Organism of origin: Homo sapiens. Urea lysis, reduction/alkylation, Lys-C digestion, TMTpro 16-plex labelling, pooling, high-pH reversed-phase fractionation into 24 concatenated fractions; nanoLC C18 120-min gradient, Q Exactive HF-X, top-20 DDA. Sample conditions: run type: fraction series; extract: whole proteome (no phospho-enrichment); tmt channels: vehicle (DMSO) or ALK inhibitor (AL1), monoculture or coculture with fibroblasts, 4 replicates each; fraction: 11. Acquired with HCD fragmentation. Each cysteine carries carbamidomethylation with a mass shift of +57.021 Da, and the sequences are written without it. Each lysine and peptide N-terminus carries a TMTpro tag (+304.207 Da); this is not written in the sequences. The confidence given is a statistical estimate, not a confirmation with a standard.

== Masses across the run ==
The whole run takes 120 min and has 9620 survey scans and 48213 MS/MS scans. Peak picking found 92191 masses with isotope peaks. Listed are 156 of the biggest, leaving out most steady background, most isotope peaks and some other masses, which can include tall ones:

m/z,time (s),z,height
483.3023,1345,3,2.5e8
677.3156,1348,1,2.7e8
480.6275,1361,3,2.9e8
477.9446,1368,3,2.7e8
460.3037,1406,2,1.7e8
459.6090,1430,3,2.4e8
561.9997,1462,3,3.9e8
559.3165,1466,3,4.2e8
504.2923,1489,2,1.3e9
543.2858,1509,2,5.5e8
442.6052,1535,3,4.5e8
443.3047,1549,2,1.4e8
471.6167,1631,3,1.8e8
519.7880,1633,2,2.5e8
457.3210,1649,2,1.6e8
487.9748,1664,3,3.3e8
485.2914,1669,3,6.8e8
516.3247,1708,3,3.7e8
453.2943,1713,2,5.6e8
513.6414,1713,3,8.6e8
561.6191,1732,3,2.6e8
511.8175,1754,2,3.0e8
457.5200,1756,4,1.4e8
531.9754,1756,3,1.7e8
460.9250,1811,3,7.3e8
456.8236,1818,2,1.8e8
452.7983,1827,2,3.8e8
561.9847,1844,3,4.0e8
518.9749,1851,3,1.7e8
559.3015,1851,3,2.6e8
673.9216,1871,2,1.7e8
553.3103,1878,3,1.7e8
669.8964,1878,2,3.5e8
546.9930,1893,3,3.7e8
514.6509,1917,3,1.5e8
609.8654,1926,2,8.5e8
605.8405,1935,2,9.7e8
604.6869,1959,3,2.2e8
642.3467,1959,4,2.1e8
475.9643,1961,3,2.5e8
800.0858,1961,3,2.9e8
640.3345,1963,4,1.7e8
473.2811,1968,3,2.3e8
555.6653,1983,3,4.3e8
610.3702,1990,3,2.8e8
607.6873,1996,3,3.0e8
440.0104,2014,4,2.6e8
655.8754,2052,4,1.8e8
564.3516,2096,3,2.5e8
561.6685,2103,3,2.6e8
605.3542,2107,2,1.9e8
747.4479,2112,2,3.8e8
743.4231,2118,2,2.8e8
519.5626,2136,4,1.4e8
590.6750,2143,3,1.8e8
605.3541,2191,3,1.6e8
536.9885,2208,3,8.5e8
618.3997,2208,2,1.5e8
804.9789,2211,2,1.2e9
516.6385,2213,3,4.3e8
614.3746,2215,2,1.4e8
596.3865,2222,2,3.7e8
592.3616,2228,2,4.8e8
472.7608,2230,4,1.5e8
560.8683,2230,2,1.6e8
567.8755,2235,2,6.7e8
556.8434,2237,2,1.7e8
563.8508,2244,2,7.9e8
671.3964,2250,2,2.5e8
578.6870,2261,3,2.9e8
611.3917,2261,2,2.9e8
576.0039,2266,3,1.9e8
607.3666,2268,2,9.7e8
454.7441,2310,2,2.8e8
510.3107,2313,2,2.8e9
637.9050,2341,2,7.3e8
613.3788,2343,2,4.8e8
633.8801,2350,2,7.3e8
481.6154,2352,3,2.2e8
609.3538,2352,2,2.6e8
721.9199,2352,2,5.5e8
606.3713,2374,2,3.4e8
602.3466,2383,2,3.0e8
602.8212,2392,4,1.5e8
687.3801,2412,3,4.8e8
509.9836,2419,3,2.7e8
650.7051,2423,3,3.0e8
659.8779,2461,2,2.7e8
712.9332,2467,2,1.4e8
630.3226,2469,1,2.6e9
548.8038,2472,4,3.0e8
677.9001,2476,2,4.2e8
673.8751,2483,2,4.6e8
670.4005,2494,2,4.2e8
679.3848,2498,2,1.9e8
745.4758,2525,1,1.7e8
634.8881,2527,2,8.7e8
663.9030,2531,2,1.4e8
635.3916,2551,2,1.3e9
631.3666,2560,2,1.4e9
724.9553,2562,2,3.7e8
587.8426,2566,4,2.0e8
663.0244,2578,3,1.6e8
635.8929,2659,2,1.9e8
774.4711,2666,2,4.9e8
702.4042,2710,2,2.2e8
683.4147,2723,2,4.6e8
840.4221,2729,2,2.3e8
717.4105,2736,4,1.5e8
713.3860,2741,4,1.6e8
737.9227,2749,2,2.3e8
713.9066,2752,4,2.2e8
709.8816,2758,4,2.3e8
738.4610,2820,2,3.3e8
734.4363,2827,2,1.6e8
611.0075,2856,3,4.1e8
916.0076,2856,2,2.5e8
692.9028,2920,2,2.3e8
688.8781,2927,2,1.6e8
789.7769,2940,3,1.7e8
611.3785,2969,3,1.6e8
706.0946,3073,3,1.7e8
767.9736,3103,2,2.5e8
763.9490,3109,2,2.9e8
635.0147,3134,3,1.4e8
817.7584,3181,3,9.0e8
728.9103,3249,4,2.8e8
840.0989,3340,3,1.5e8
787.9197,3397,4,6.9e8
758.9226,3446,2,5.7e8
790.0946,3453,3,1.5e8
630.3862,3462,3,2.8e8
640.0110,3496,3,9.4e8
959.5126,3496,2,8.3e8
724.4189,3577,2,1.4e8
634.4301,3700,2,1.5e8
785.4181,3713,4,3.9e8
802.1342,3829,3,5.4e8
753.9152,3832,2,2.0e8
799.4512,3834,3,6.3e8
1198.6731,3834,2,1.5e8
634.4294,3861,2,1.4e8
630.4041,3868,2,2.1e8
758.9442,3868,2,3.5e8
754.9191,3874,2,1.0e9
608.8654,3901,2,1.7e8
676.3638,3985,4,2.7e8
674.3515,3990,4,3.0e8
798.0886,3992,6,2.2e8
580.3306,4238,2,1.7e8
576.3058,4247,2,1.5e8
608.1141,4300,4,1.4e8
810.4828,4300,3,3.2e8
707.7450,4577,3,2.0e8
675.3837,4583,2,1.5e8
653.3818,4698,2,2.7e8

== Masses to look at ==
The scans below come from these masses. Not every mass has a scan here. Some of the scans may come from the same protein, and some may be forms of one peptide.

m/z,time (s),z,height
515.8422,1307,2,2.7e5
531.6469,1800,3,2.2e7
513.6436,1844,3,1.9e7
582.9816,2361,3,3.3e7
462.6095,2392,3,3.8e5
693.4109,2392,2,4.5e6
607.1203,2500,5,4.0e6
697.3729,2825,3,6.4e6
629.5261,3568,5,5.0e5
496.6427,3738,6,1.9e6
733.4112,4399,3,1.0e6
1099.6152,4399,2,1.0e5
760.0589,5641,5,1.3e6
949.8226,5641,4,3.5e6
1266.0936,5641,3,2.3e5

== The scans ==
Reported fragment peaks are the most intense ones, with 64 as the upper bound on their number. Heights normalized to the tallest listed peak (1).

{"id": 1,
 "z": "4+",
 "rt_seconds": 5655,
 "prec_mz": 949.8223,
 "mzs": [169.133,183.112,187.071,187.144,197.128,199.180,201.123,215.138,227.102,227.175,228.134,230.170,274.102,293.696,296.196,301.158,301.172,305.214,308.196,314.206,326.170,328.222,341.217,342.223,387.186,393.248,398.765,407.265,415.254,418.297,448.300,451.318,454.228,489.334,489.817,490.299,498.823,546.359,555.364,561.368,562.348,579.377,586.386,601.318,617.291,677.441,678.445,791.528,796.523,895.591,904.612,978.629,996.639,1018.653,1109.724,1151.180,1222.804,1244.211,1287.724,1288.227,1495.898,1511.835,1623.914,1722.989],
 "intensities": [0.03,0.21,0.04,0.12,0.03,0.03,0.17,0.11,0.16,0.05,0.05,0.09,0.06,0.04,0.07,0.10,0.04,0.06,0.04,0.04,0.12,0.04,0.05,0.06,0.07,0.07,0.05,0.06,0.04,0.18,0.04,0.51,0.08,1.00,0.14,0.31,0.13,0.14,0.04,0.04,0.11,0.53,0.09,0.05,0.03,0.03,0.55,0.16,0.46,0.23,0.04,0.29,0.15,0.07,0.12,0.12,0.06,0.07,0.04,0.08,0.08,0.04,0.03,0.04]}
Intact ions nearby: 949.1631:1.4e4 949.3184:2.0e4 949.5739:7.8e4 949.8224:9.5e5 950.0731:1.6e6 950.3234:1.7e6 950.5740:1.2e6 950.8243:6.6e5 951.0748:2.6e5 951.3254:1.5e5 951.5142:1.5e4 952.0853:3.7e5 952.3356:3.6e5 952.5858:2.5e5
Putative peptide: LAPPLVTLLSGEPEVQYVALRNINLIVQK (confident, 99%)
From: AP-2 complex subunit beta (AP2B1, P63010)
Assigned peaks: 183.112 internal VT-H2O | 187.071 internal GE | 187.144 internal TL-CO | 197.128 internal TL-H2O | 199.180 internal LL-CO | 201.123 internal VT | 215.138 internal TL | 227.102 internal EP | 227.175 internal LL | 228.134 internal VQ | 274.102 internal SGE | 296.196 internal LVT-H2O | 305.214 tag ion | 308.196 internal PPL | 314.206 internal LVT | 326.170 internal PEV | 328.222 internal TLL | 341.217 internal INL | 387.186 internal LSGE | 407.265 internal PPLV | 415.254 internal TLLS | 418.297 b1 | 451.318 y1 | 454.228 internal PEVQ | 489.334 b2 | 561.368 y2-H2O | 562.348 y2-NH3 | 579.377 y2 | 586.386 b3 | 617.291 internal PEVQY | 678.445 y3 | 791.528 y4 | 796.523 b5 | 895.591 b6 | 904.612 y5 | 978.629 b7-H2O | 996.639 b7 | 1018.653 y6 | 1109.724 b8 | 1151.180 y17++ | 1222.804 b9 | 1244.211 y19++ | 1287.724 y20++ | 1288.227 y20++ 13C | 1495.898 b12

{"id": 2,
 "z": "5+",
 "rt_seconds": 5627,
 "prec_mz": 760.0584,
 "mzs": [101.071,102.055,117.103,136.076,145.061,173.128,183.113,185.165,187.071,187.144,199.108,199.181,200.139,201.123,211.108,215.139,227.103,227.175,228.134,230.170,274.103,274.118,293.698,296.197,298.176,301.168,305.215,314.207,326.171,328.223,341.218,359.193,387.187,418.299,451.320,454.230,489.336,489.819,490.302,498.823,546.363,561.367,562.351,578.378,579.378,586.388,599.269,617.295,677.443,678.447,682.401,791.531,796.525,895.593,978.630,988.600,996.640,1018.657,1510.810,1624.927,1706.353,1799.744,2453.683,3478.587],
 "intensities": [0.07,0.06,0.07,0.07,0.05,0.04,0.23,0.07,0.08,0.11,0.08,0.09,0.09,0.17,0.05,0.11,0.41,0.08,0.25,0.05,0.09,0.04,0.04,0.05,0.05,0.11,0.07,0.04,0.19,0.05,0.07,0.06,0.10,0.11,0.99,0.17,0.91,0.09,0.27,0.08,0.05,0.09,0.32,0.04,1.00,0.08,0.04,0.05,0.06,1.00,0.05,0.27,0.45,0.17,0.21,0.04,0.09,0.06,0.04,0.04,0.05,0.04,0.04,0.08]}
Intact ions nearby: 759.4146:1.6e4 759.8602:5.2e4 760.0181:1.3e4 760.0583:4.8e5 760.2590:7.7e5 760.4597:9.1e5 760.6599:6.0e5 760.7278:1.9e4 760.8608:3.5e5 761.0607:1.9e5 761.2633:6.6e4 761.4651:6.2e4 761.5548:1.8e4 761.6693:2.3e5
Same neutral mass as scan 1, at another charge and at about the same time. Shared peaks include scan 1's b5, b6, b7, y1, y2, y3, y4 and y6.
Putative peptide: LAPPLVTLLSGEPEVQYVALRNINLIVQK (probable, 90%)
From: AP-2 complex subunit beta (AP2B1, P63010)
Assigned peaks: 101.071 Q immonium | 102.055 E immonium | 136.076 Y immonium | 145.061 internal SG | 173.128 internal VT-CO | 183.113 internal VT-H2O | 187.071 internal GE | 187.144 internal TL-CO | 199.108 internal EP-CO | 199.181 internal LL-CO | 200.139 internal VQ-CO | 201.123 internal VT | 215.139 internal TL | 227.103 internal EP | 227.175 internal LL | 228.134 internal VQ | 274.103 internal SGE | 296.197 internal LVT-H2O | 305.215 tag ion | 314.207 internal LVT | 326.171 internal PEV | 328.223 internal TLL | 341.218 internal INL | 387.187 internal LSGE | 418.299 b1 | 451.320 y1 | 454.230 internal PEVQ | 489.336 b2 | 561.367 y2-H2O | 562.351 y2-NH3 | 579.378 y2 | 586.388 b3 | 617.295 internal PEVQY | 678.447 y3 | 791.531 y4 | 796.525 b5 | 895.593 b6 | 978.630 b7-H2O | 988.600 y14++ | 996.640 b7 | 1018.657 y6

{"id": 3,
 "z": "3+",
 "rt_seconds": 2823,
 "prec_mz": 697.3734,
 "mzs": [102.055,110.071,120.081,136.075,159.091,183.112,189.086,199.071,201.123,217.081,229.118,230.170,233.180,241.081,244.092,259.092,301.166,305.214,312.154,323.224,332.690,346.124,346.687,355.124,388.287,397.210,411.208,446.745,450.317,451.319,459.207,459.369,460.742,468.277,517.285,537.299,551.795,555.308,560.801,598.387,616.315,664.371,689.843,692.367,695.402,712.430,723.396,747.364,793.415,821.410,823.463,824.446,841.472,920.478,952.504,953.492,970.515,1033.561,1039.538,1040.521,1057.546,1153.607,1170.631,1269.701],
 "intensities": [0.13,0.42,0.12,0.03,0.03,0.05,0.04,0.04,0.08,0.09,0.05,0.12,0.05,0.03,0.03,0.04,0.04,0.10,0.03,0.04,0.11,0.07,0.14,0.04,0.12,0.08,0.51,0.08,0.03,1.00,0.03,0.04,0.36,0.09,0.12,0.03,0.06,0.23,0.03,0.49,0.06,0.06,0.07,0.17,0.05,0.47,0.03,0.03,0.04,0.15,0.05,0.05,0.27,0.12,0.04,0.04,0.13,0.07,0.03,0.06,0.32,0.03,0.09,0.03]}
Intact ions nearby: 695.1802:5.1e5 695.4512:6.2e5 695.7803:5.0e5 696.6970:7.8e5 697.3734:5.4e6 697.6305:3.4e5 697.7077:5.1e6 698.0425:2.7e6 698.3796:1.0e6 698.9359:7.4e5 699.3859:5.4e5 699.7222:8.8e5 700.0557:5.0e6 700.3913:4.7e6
Putative peptide: YSHEVLSEENFK (confident, 99%)
From: Zinc finger CCCH-type antiviral protein 1 (ZC3HAV1, Q7Z2W4)
Assigned peaks: 102.055 E immonium | 110.071 H immonium | 120.081 F immonium | 136.075 Y immonium | 183.112 internal LS-H2O | 189.086 internal SE-CO | 199.071 internal SE-H2O | 201.123 internal LS | 217.081 internal SE | 229.118 internal EV | 241.081 internal EE-H2O | 244.092 internal EN | 259.092 internal EE | 305.214 tag ion | 346.124 internal SEE | 346.687 b3++ | 411.208 b4++ | 451.319 y1 | 459.207 internal LSEE | 460.742 b5++ | 468.277 b1 | 517.285 b6++ | 537.299 b2-H2O | 551.795 b7-H2O++ | 555.308 b2 | 560.801 b7++ | 598.387 y2 | 616.315 b8-H2O++ | 664.371 a3 | 689.843 b9++ | 692.367 b3 | 695.402 y3-NH3 | 712.430 y3 | 793.415 a4 | 821.410 b4 | 823.463 y4-H2O | 824.446 y4-NH3 | 841.472 y4 | 920.478 b5 | 952.504 y5-H2O | 953.492 y5-NH3 | 970.515 y5 | 1033.561 b6 | 1039.538 y6-H2O | 1040.521 y6-NH3 | 1057.546 y6 | 1153.607 y7-NH3 | 1170.631 y7 | 1269.701 y8

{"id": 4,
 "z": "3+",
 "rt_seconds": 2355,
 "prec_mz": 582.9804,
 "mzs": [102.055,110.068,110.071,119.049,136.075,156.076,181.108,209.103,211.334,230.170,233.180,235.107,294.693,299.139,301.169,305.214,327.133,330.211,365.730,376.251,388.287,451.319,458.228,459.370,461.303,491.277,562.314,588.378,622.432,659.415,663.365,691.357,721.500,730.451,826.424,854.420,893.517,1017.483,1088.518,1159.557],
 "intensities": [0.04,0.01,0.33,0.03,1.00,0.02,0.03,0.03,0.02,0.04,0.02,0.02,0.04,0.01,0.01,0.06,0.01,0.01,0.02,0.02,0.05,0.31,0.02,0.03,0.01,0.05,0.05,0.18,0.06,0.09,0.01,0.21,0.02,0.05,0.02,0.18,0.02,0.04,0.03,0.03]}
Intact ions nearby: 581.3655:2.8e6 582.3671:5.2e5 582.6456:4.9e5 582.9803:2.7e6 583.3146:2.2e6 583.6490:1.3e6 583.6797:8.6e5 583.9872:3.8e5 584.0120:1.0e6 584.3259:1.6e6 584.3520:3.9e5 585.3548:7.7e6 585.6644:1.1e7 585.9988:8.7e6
Putative peptide: ADAEYYAAHK (confident, 99%)
From: Erlin-1 (ERLIN1, O75477)
Assigned peaks: 102.055 E immonium | 110.071 H immonium | 136.075 Y immonium | 181.108 internal AH-CO | 209.103 internal AH | 235.107 internal YA | 294.693 y2++ | 299.139 internal YY-CO | 305.214 tag ion | 327.133 internal YY | 330.211 y3++ | 365.730 y4++ | 376.251 b1 | 451.319 y1 | 491.277 b2 | 562.314 b3 | 588.378 y2 | 659.415 y3 | 663.365 a4 | 691.357 b4 | 730.451 y4 | 826.424 a5 | 854.420 b5 | 893.517 y5 | 1017.483 b6 | 1088.518 b7 | 1159.557 b8

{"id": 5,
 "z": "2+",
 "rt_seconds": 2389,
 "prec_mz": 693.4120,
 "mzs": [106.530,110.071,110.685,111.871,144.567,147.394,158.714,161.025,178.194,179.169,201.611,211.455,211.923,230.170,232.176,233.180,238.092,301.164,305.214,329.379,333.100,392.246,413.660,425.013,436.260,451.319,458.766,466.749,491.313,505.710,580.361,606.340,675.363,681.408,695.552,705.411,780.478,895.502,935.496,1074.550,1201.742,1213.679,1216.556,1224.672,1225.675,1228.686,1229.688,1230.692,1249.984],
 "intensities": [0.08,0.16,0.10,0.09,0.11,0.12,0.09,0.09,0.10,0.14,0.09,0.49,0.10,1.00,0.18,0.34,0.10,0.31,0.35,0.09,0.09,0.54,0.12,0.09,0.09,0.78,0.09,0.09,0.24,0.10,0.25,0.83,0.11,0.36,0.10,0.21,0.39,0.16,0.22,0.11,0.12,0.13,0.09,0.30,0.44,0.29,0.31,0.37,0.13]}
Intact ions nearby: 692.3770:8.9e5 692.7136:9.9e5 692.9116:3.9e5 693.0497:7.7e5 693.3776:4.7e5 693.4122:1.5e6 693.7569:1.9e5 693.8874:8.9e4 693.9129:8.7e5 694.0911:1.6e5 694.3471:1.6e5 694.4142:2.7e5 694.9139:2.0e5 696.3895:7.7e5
Putative peptide: SVDVTEK (confident, 99%)
From: ATP-dependent RNA helicase DHX29 (DHX29, Q7Z478) (or a close relative)
Assigned peaks: 305.214 tag ion | 392.246 b1 | 451.319 y1 | 491.313 b2 | 580.361 y2 | 606.340 b3 | 681.408 y3 | 705.411 b4 | 780.478 y4 | 895.502 y5 | 935.496 b6

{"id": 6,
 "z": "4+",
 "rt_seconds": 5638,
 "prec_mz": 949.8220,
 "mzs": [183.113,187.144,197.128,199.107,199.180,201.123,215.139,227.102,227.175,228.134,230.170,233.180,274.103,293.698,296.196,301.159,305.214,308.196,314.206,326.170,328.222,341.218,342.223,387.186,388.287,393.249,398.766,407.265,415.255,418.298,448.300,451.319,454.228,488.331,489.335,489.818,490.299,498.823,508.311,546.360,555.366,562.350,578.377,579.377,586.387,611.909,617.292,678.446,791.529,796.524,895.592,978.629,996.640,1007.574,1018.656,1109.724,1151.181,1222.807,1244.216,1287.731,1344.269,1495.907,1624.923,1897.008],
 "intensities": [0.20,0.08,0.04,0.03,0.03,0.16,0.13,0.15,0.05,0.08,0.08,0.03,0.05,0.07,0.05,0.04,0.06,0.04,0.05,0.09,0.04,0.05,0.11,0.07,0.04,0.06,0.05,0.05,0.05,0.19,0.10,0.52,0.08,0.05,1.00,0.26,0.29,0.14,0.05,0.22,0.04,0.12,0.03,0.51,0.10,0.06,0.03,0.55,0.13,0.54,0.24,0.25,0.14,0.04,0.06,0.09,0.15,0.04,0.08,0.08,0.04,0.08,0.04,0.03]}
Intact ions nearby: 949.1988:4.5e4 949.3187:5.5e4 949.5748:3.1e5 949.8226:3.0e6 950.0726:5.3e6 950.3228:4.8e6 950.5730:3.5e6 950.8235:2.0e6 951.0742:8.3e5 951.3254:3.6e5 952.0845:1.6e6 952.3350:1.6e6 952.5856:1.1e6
The same precursor as scan 1 and at about the same time. Shared peaks include scan 1's y1, y2, y3, y4, y6, y17++, y19++ and y20++.
Putative peptide: LAPPLVTLLSGEPEVQYVALRNINLIVQK (confident, 99%)
From: AP-2 complex subunit beta (AP2B1, P63010)
Assigned peaks: 183.113 internal VT-H2O | 187.144 internal TL-CO | 197.128 internal TL-H2O | 199.107 internal EP-CO | 199.180 internal LL-CO | 201.123 internal VT | 215.139 internal TL | 227.102 internal EP | 227.175 internal LL | 228.134 internal VQ | 274.103 internal SGE | 296.196 internal LVT-H2O | 305.214 tag ion | 308.196 internal PPL | 314.206 internal LVT | 326.170 internal PEV | 328.222 internal TLL | 341.218 internal INL | 387.186 internal LSGE | 407.265 internal PPLV | 415.255 internal TLLS | 418.298 b1 | 451.319 y1 | 454.228 internal PEVQ | 489.335 b2 | 508.311 internal PPLVT | 562.350 y2-NH3 | 579.377 y2 | 586.387 b3 | 617.292 internal PEVQY | 678.446 y3 | 791.529 y4 | 796.524 b5 | 895.592 b6 | 978.629 b7-H2O | 996.640 b7 | 1018.656 y6 | 1109.724 b8 | 1151.181 y17++ | 1222.807 b9 | 1244.216 y19++ | 1287.731 y20++ | 1344.269 y21++ | 1495.907 b12

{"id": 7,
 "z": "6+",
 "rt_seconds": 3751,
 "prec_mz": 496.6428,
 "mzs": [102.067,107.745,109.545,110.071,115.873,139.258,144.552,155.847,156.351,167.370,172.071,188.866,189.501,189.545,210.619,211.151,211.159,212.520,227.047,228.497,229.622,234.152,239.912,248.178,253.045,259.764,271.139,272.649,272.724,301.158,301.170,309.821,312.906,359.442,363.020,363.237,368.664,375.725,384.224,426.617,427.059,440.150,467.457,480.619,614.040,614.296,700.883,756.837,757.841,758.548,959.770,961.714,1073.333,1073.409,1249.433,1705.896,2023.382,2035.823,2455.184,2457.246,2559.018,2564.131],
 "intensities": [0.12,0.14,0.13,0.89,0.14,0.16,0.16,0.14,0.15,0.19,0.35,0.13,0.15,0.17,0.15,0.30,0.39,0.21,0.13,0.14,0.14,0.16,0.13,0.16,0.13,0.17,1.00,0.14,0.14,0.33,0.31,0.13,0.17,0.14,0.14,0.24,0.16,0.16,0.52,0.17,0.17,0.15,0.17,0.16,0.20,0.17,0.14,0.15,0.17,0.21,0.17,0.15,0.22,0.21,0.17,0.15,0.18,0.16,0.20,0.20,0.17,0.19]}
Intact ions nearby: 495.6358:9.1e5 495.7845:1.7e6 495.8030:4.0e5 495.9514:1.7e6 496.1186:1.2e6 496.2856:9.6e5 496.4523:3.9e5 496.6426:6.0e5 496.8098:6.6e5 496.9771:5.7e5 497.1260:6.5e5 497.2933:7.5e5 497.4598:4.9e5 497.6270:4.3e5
Putative peptide: unknown

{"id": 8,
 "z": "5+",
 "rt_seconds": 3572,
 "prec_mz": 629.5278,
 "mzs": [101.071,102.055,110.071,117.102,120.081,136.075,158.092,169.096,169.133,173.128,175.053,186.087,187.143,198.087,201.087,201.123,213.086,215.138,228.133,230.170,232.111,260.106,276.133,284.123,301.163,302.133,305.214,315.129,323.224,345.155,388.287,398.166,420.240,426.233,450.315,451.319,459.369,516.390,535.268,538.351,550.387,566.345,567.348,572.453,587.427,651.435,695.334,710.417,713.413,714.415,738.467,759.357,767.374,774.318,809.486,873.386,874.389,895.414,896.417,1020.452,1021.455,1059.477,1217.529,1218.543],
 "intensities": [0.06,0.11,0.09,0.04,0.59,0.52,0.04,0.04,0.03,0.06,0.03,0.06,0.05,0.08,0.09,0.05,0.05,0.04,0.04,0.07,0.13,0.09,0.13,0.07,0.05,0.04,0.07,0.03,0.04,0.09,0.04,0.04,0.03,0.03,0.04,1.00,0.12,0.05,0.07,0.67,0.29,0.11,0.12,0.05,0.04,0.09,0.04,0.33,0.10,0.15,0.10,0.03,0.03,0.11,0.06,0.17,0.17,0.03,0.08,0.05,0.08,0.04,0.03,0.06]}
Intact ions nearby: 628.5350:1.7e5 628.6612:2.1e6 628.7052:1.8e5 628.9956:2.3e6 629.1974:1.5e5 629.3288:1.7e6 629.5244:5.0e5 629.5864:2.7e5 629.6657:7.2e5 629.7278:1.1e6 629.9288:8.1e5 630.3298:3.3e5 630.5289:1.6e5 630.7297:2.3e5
Putative peptide: DDSHPVHVDNCILNAETLVCVK (probable, 90%)
From: Prolyl 3-hydroxylase 1 (P3H1, Q32P28)
Assigned peaks: 102.055 E immonium | 110.071 H immonium | 284.123 internal AET-H2O | 302.133 internal AET | 305.214 tag ion | 315.129 internal NAE | 420.240 b1 | 451.319 y1 | 535.268 b2 | 550.387 y2 | 710.417 y3 | 759.357 b4 | 809.486 y4

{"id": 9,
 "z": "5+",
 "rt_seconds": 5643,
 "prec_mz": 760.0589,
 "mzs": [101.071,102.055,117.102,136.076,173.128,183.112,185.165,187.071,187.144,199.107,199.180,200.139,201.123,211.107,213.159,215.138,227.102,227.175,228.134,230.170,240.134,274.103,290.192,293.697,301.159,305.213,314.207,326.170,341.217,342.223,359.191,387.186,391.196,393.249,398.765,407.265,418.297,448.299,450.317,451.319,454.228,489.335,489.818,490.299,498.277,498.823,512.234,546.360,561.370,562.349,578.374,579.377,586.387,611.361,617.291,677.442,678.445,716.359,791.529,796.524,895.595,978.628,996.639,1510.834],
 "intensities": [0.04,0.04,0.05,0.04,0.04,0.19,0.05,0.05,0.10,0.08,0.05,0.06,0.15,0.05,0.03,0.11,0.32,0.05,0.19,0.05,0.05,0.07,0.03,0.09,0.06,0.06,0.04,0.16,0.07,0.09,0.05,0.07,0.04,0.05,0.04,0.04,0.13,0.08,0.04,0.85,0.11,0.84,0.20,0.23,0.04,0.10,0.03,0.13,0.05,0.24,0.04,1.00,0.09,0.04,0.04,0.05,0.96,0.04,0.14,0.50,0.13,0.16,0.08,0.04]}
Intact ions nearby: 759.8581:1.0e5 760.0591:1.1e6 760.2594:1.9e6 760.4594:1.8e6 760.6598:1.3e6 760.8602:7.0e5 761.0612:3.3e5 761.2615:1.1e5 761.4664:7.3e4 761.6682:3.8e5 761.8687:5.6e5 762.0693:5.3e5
The same neutral mass as scan 6, in a different charge state and at about the same time. Recurring here: that scan's b3, b5, b6, b7, y1, y2, y3 and y4.
Putative peptide: LAPPLVTLLSGEPEVQYVALRNINLIVQK (probable, 90%)
From: AP-2 complex subunit beta (AP2B1, P63010)
Assigned peaks: 101.071 Q immonium | 102.055 E immonium | 136.076 Y immonium | 173.128 internal VT-CO | 183.112 internal VT-H2O | 185.165 internal LV-CO | 187.071 internal GE | 187.144 internal TL-CO | 199.107 internal EP-CO | 199.180 internal LL-CO | 200.139 internal VQ-CO | 201.123 internal VT | 213.159 internal LV | 215.138 internal TL | 227.102 internal EP | 227.175 internal LL | 228.134 internal VQ | 274.103 internal SGE | 290.192 y2++ | 305.213 tag ion | 314.207 internal LVT | 326.170 internal PEV | 341.217 internal INL | 387.186 internal LSGE | 391.196 internal VQY | 407.265 internal PPLV | 418.297 b1 | 451.319 y1 | 454.228 internal PEVQ | 489.335 b2 | 498.277 internal RNIN | 561.370 y2-H2O | 562.349 y2-NH3 | 579.377 y2 | 586.387 b3 | 617.291 internal PEVQY | 678.445 y3 | 716.359 internal PEVQYV | 791.529 y4 | 796.524 b5 | 895.595 b6 | 978.628 b7-H2O | 996.639 b7

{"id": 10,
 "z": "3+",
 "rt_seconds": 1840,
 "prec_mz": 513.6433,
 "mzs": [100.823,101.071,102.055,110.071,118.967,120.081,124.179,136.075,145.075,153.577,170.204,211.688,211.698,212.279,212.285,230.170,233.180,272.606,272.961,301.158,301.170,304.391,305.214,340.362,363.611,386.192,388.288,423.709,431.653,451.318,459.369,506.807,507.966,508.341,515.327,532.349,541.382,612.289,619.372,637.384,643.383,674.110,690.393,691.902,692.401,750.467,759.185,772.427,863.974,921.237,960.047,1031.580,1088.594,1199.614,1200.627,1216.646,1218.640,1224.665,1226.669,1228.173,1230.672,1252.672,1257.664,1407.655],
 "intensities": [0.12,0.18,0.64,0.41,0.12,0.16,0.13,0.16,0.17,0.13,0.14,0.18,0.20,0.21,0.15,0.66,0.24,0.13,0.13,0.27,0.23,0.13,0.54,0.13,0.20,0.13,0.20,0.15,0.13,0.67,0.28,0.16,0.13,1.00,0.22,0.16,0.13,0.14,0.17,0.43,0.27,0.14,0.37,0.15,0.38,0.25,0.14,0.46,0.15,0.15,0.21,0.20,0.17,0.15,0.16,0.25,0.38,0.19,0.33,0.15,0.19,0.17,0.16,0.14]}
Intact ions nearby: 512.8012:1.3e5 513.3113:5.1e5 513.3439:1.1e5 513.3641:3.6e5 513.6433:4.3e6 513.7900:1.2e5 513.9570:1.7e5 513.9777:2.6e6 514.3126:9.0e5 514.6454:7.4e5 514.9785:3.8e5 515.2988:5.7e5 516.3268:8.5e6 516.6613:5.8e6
Putative peptide: RAQELEGK (confident, 99%)
From: Apolipoprotein L2 (APOL2, Q9BQE5)
Assigned peaks: 101.071 Q immonium | 102.055 E immonium | 305.214 tag ion | 451.318 y1 | 507.966 p-NH3+++ | 508.341 y2 | 515.327 b2-NH3 | 532.349 b2 | 619.372 y3-H2O | 637.384 y3 | 643.383 b3-NH3 | 750.467 y4 | 772.427 b4-NH3 | 1031.580 b6 | 1088.594 b7

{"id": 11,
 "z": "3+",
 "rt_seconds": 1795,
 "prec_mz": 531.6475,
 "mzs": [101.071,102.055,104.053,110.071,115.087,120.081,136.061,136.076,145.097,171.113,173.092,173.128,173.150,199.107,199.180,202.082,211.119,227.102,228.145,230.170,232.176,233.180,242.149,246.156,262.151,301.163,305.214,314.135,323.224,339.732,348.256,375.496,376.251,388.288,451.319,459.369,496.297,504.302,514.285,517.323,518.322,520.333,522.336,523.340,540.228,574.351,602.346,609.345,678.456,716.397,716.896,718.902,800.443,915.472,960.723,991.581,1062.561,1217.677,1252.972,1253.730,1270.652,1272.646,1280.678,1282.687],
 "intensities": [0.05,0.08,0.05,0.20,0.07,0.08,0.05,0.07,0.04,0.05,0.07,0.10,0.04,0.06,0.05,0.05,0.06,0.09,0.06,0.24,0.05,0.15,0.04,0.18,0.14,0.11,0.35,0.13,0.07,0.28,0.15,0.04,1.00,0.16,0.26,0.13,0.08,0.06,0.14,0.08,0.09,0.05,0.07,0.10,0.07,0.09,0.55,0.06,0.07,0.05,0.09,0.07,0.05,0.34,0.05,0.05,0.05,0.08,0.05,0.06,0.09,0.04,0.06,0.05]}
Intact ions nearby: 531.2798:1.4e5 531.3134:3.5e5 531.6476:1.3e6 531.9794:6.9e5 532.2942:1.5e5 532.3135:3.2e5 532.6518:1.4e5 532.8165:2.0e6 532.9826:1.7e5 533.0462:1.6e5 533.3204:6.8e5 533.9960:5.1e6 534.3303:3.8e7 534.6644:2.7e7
Putative peptide: APEPTDARK (probable, 95%)
From: 17S U2 SnRNP complex component HTATSF1 (HTATSF1, O43719)
Assigned peaks: 102.055 E immonium | 171.113 internal PT-CO | 199.107 internal PT | 227.102 internal PE | 228.145 internal AR | 305.214 tag ion | 314.135 internal PTD | 339.732 y3++ | 348.256 a1 | 376.251 b1 | 451.319 y1 | 496.297 y6++ | 540.228 internal PEPTD | 574.351 a3 | 602.346 b3 | 609.345 y8++ | 678.456 y3 | 800.443 b5 | 915.472 b6 | 991.581 y6 | 1217.677 y8

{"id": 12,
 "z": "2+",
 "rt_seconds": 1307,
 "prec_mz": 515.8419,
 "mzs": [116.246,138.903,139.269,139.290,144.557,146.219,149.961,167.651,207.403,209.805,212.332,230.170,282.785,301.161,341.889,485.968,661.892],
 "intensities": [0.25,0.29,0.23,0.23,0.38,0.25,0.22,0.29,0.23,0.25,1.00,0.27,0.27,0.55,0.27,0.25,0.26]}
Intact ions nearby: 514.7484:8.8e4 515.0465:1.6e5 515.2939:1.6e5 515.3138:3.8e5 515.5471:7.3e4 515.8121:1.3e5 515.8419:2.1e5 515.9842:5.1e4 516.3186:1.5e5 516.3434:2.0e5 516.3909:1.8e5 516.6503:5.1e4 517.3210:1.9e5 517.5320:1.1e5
Putative peptide: unidentified

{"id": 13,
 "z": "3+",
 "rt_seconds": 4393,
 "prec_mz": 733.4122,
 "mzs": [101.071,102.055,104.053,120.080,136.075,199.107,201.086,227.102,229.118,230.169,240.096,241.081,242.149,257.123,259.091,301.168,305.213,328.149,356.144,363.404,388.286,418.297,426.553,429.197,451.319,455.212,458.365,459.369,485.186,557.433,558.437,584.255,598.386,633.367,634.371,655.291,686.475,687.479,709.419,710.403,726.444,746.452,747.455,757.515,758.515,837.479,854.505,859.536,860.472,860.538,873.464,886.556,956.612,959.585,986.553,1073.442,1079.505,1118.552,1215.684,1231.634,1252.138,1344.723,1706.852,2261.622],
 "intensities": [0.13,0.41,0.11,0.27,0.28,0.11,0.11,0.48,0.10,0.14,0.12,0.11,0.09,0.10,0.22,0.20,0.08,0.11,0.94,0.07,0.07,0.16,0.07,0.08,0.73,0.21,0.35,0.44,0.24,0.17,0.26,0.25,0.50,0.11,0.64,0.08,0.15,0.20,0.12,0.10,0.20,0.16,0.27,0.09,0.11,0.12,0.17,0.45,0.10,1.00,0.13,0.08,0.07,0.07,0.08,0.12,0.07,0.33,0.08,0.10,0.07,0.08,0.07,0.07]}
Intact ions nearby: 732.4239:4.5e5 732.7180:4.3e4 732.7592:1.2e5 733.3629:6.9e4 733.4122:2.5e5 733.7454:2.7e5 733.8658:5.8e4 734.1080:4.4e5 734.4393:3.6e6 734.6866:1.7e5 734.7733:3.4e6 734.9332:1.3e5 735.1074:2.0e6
Putative peptide: LSEPEEELLQQFK (confident, 99%)
From: Inner nuclear membrane protein Man1 (LEMD3, Q9Y2U8)
Assigned peaks: 101.071 Q immonium | 102.055 E immonium | 120.080 F immonium | 305.213 tag ion | 356.144 internal EPE | 418.297 b1 | 451.319 y1 | 485.186 internal EPEE | 598.386 y2 | 634.371 b3 | 709.419 y3-NH3 | 726.444 y3 | 837.479 y4-NH3 | 854.505 y4 | 860.472 b5 | 1118.552 b7 | 1231.634 b8 | 1344.723 b9

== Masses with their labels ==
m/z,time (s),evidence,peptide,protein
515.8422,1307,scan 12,unlabelled,-
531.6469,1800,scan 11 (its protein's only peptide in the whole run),APEPTDARK,HTATSF1 (rests on one peptide)
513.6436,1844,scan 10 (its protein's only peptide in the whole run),RAQELEGK,APOL2 (rests on one peptide)
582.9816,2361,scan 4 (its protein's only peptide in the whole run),ADAEYYAAHK,ERLIN1 (rests on one peptide)
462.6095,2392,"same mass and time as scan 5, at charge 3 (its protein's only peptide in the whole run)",SVDVTEK,DHX29 (or a close relative) (rests on one peptide)
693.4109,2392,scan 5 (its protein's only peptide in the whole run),SVDVTEK,DHX29 (or a close relative) (rests on one peptide)
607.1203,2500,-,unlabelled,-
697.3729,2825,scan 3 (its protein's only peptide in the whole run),YSHEVLSEENFK,ZC3HAV1 (rests on one peptide)
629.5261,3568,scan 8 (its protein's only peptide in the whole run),DDSHPVHVDNCILNAETLVCVK,P3H1 (rests on one peptide)
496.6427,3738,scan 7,unlabelled,-
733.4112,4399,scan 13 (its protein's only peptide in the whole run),LSEPEEELLQQFK,LEMD3 (rests on one peptide)
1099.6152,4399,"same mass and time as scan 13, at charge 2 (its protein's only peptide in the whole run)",LSEPEEELLQQFK,LEMD3 (rests on one peptide)
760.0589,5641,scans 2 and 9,LAPPLVTLLSGEPEVQYVALRNINLIVQK,AP2B1
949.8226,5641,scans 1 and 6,LAPPLVTLLSGEPEVQYVALRNINLIVQK,AP2B1
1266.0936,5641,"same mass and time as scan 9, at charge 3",LAPPLVTLLSGEPEVQYVALRNINLIVQK,AP2B1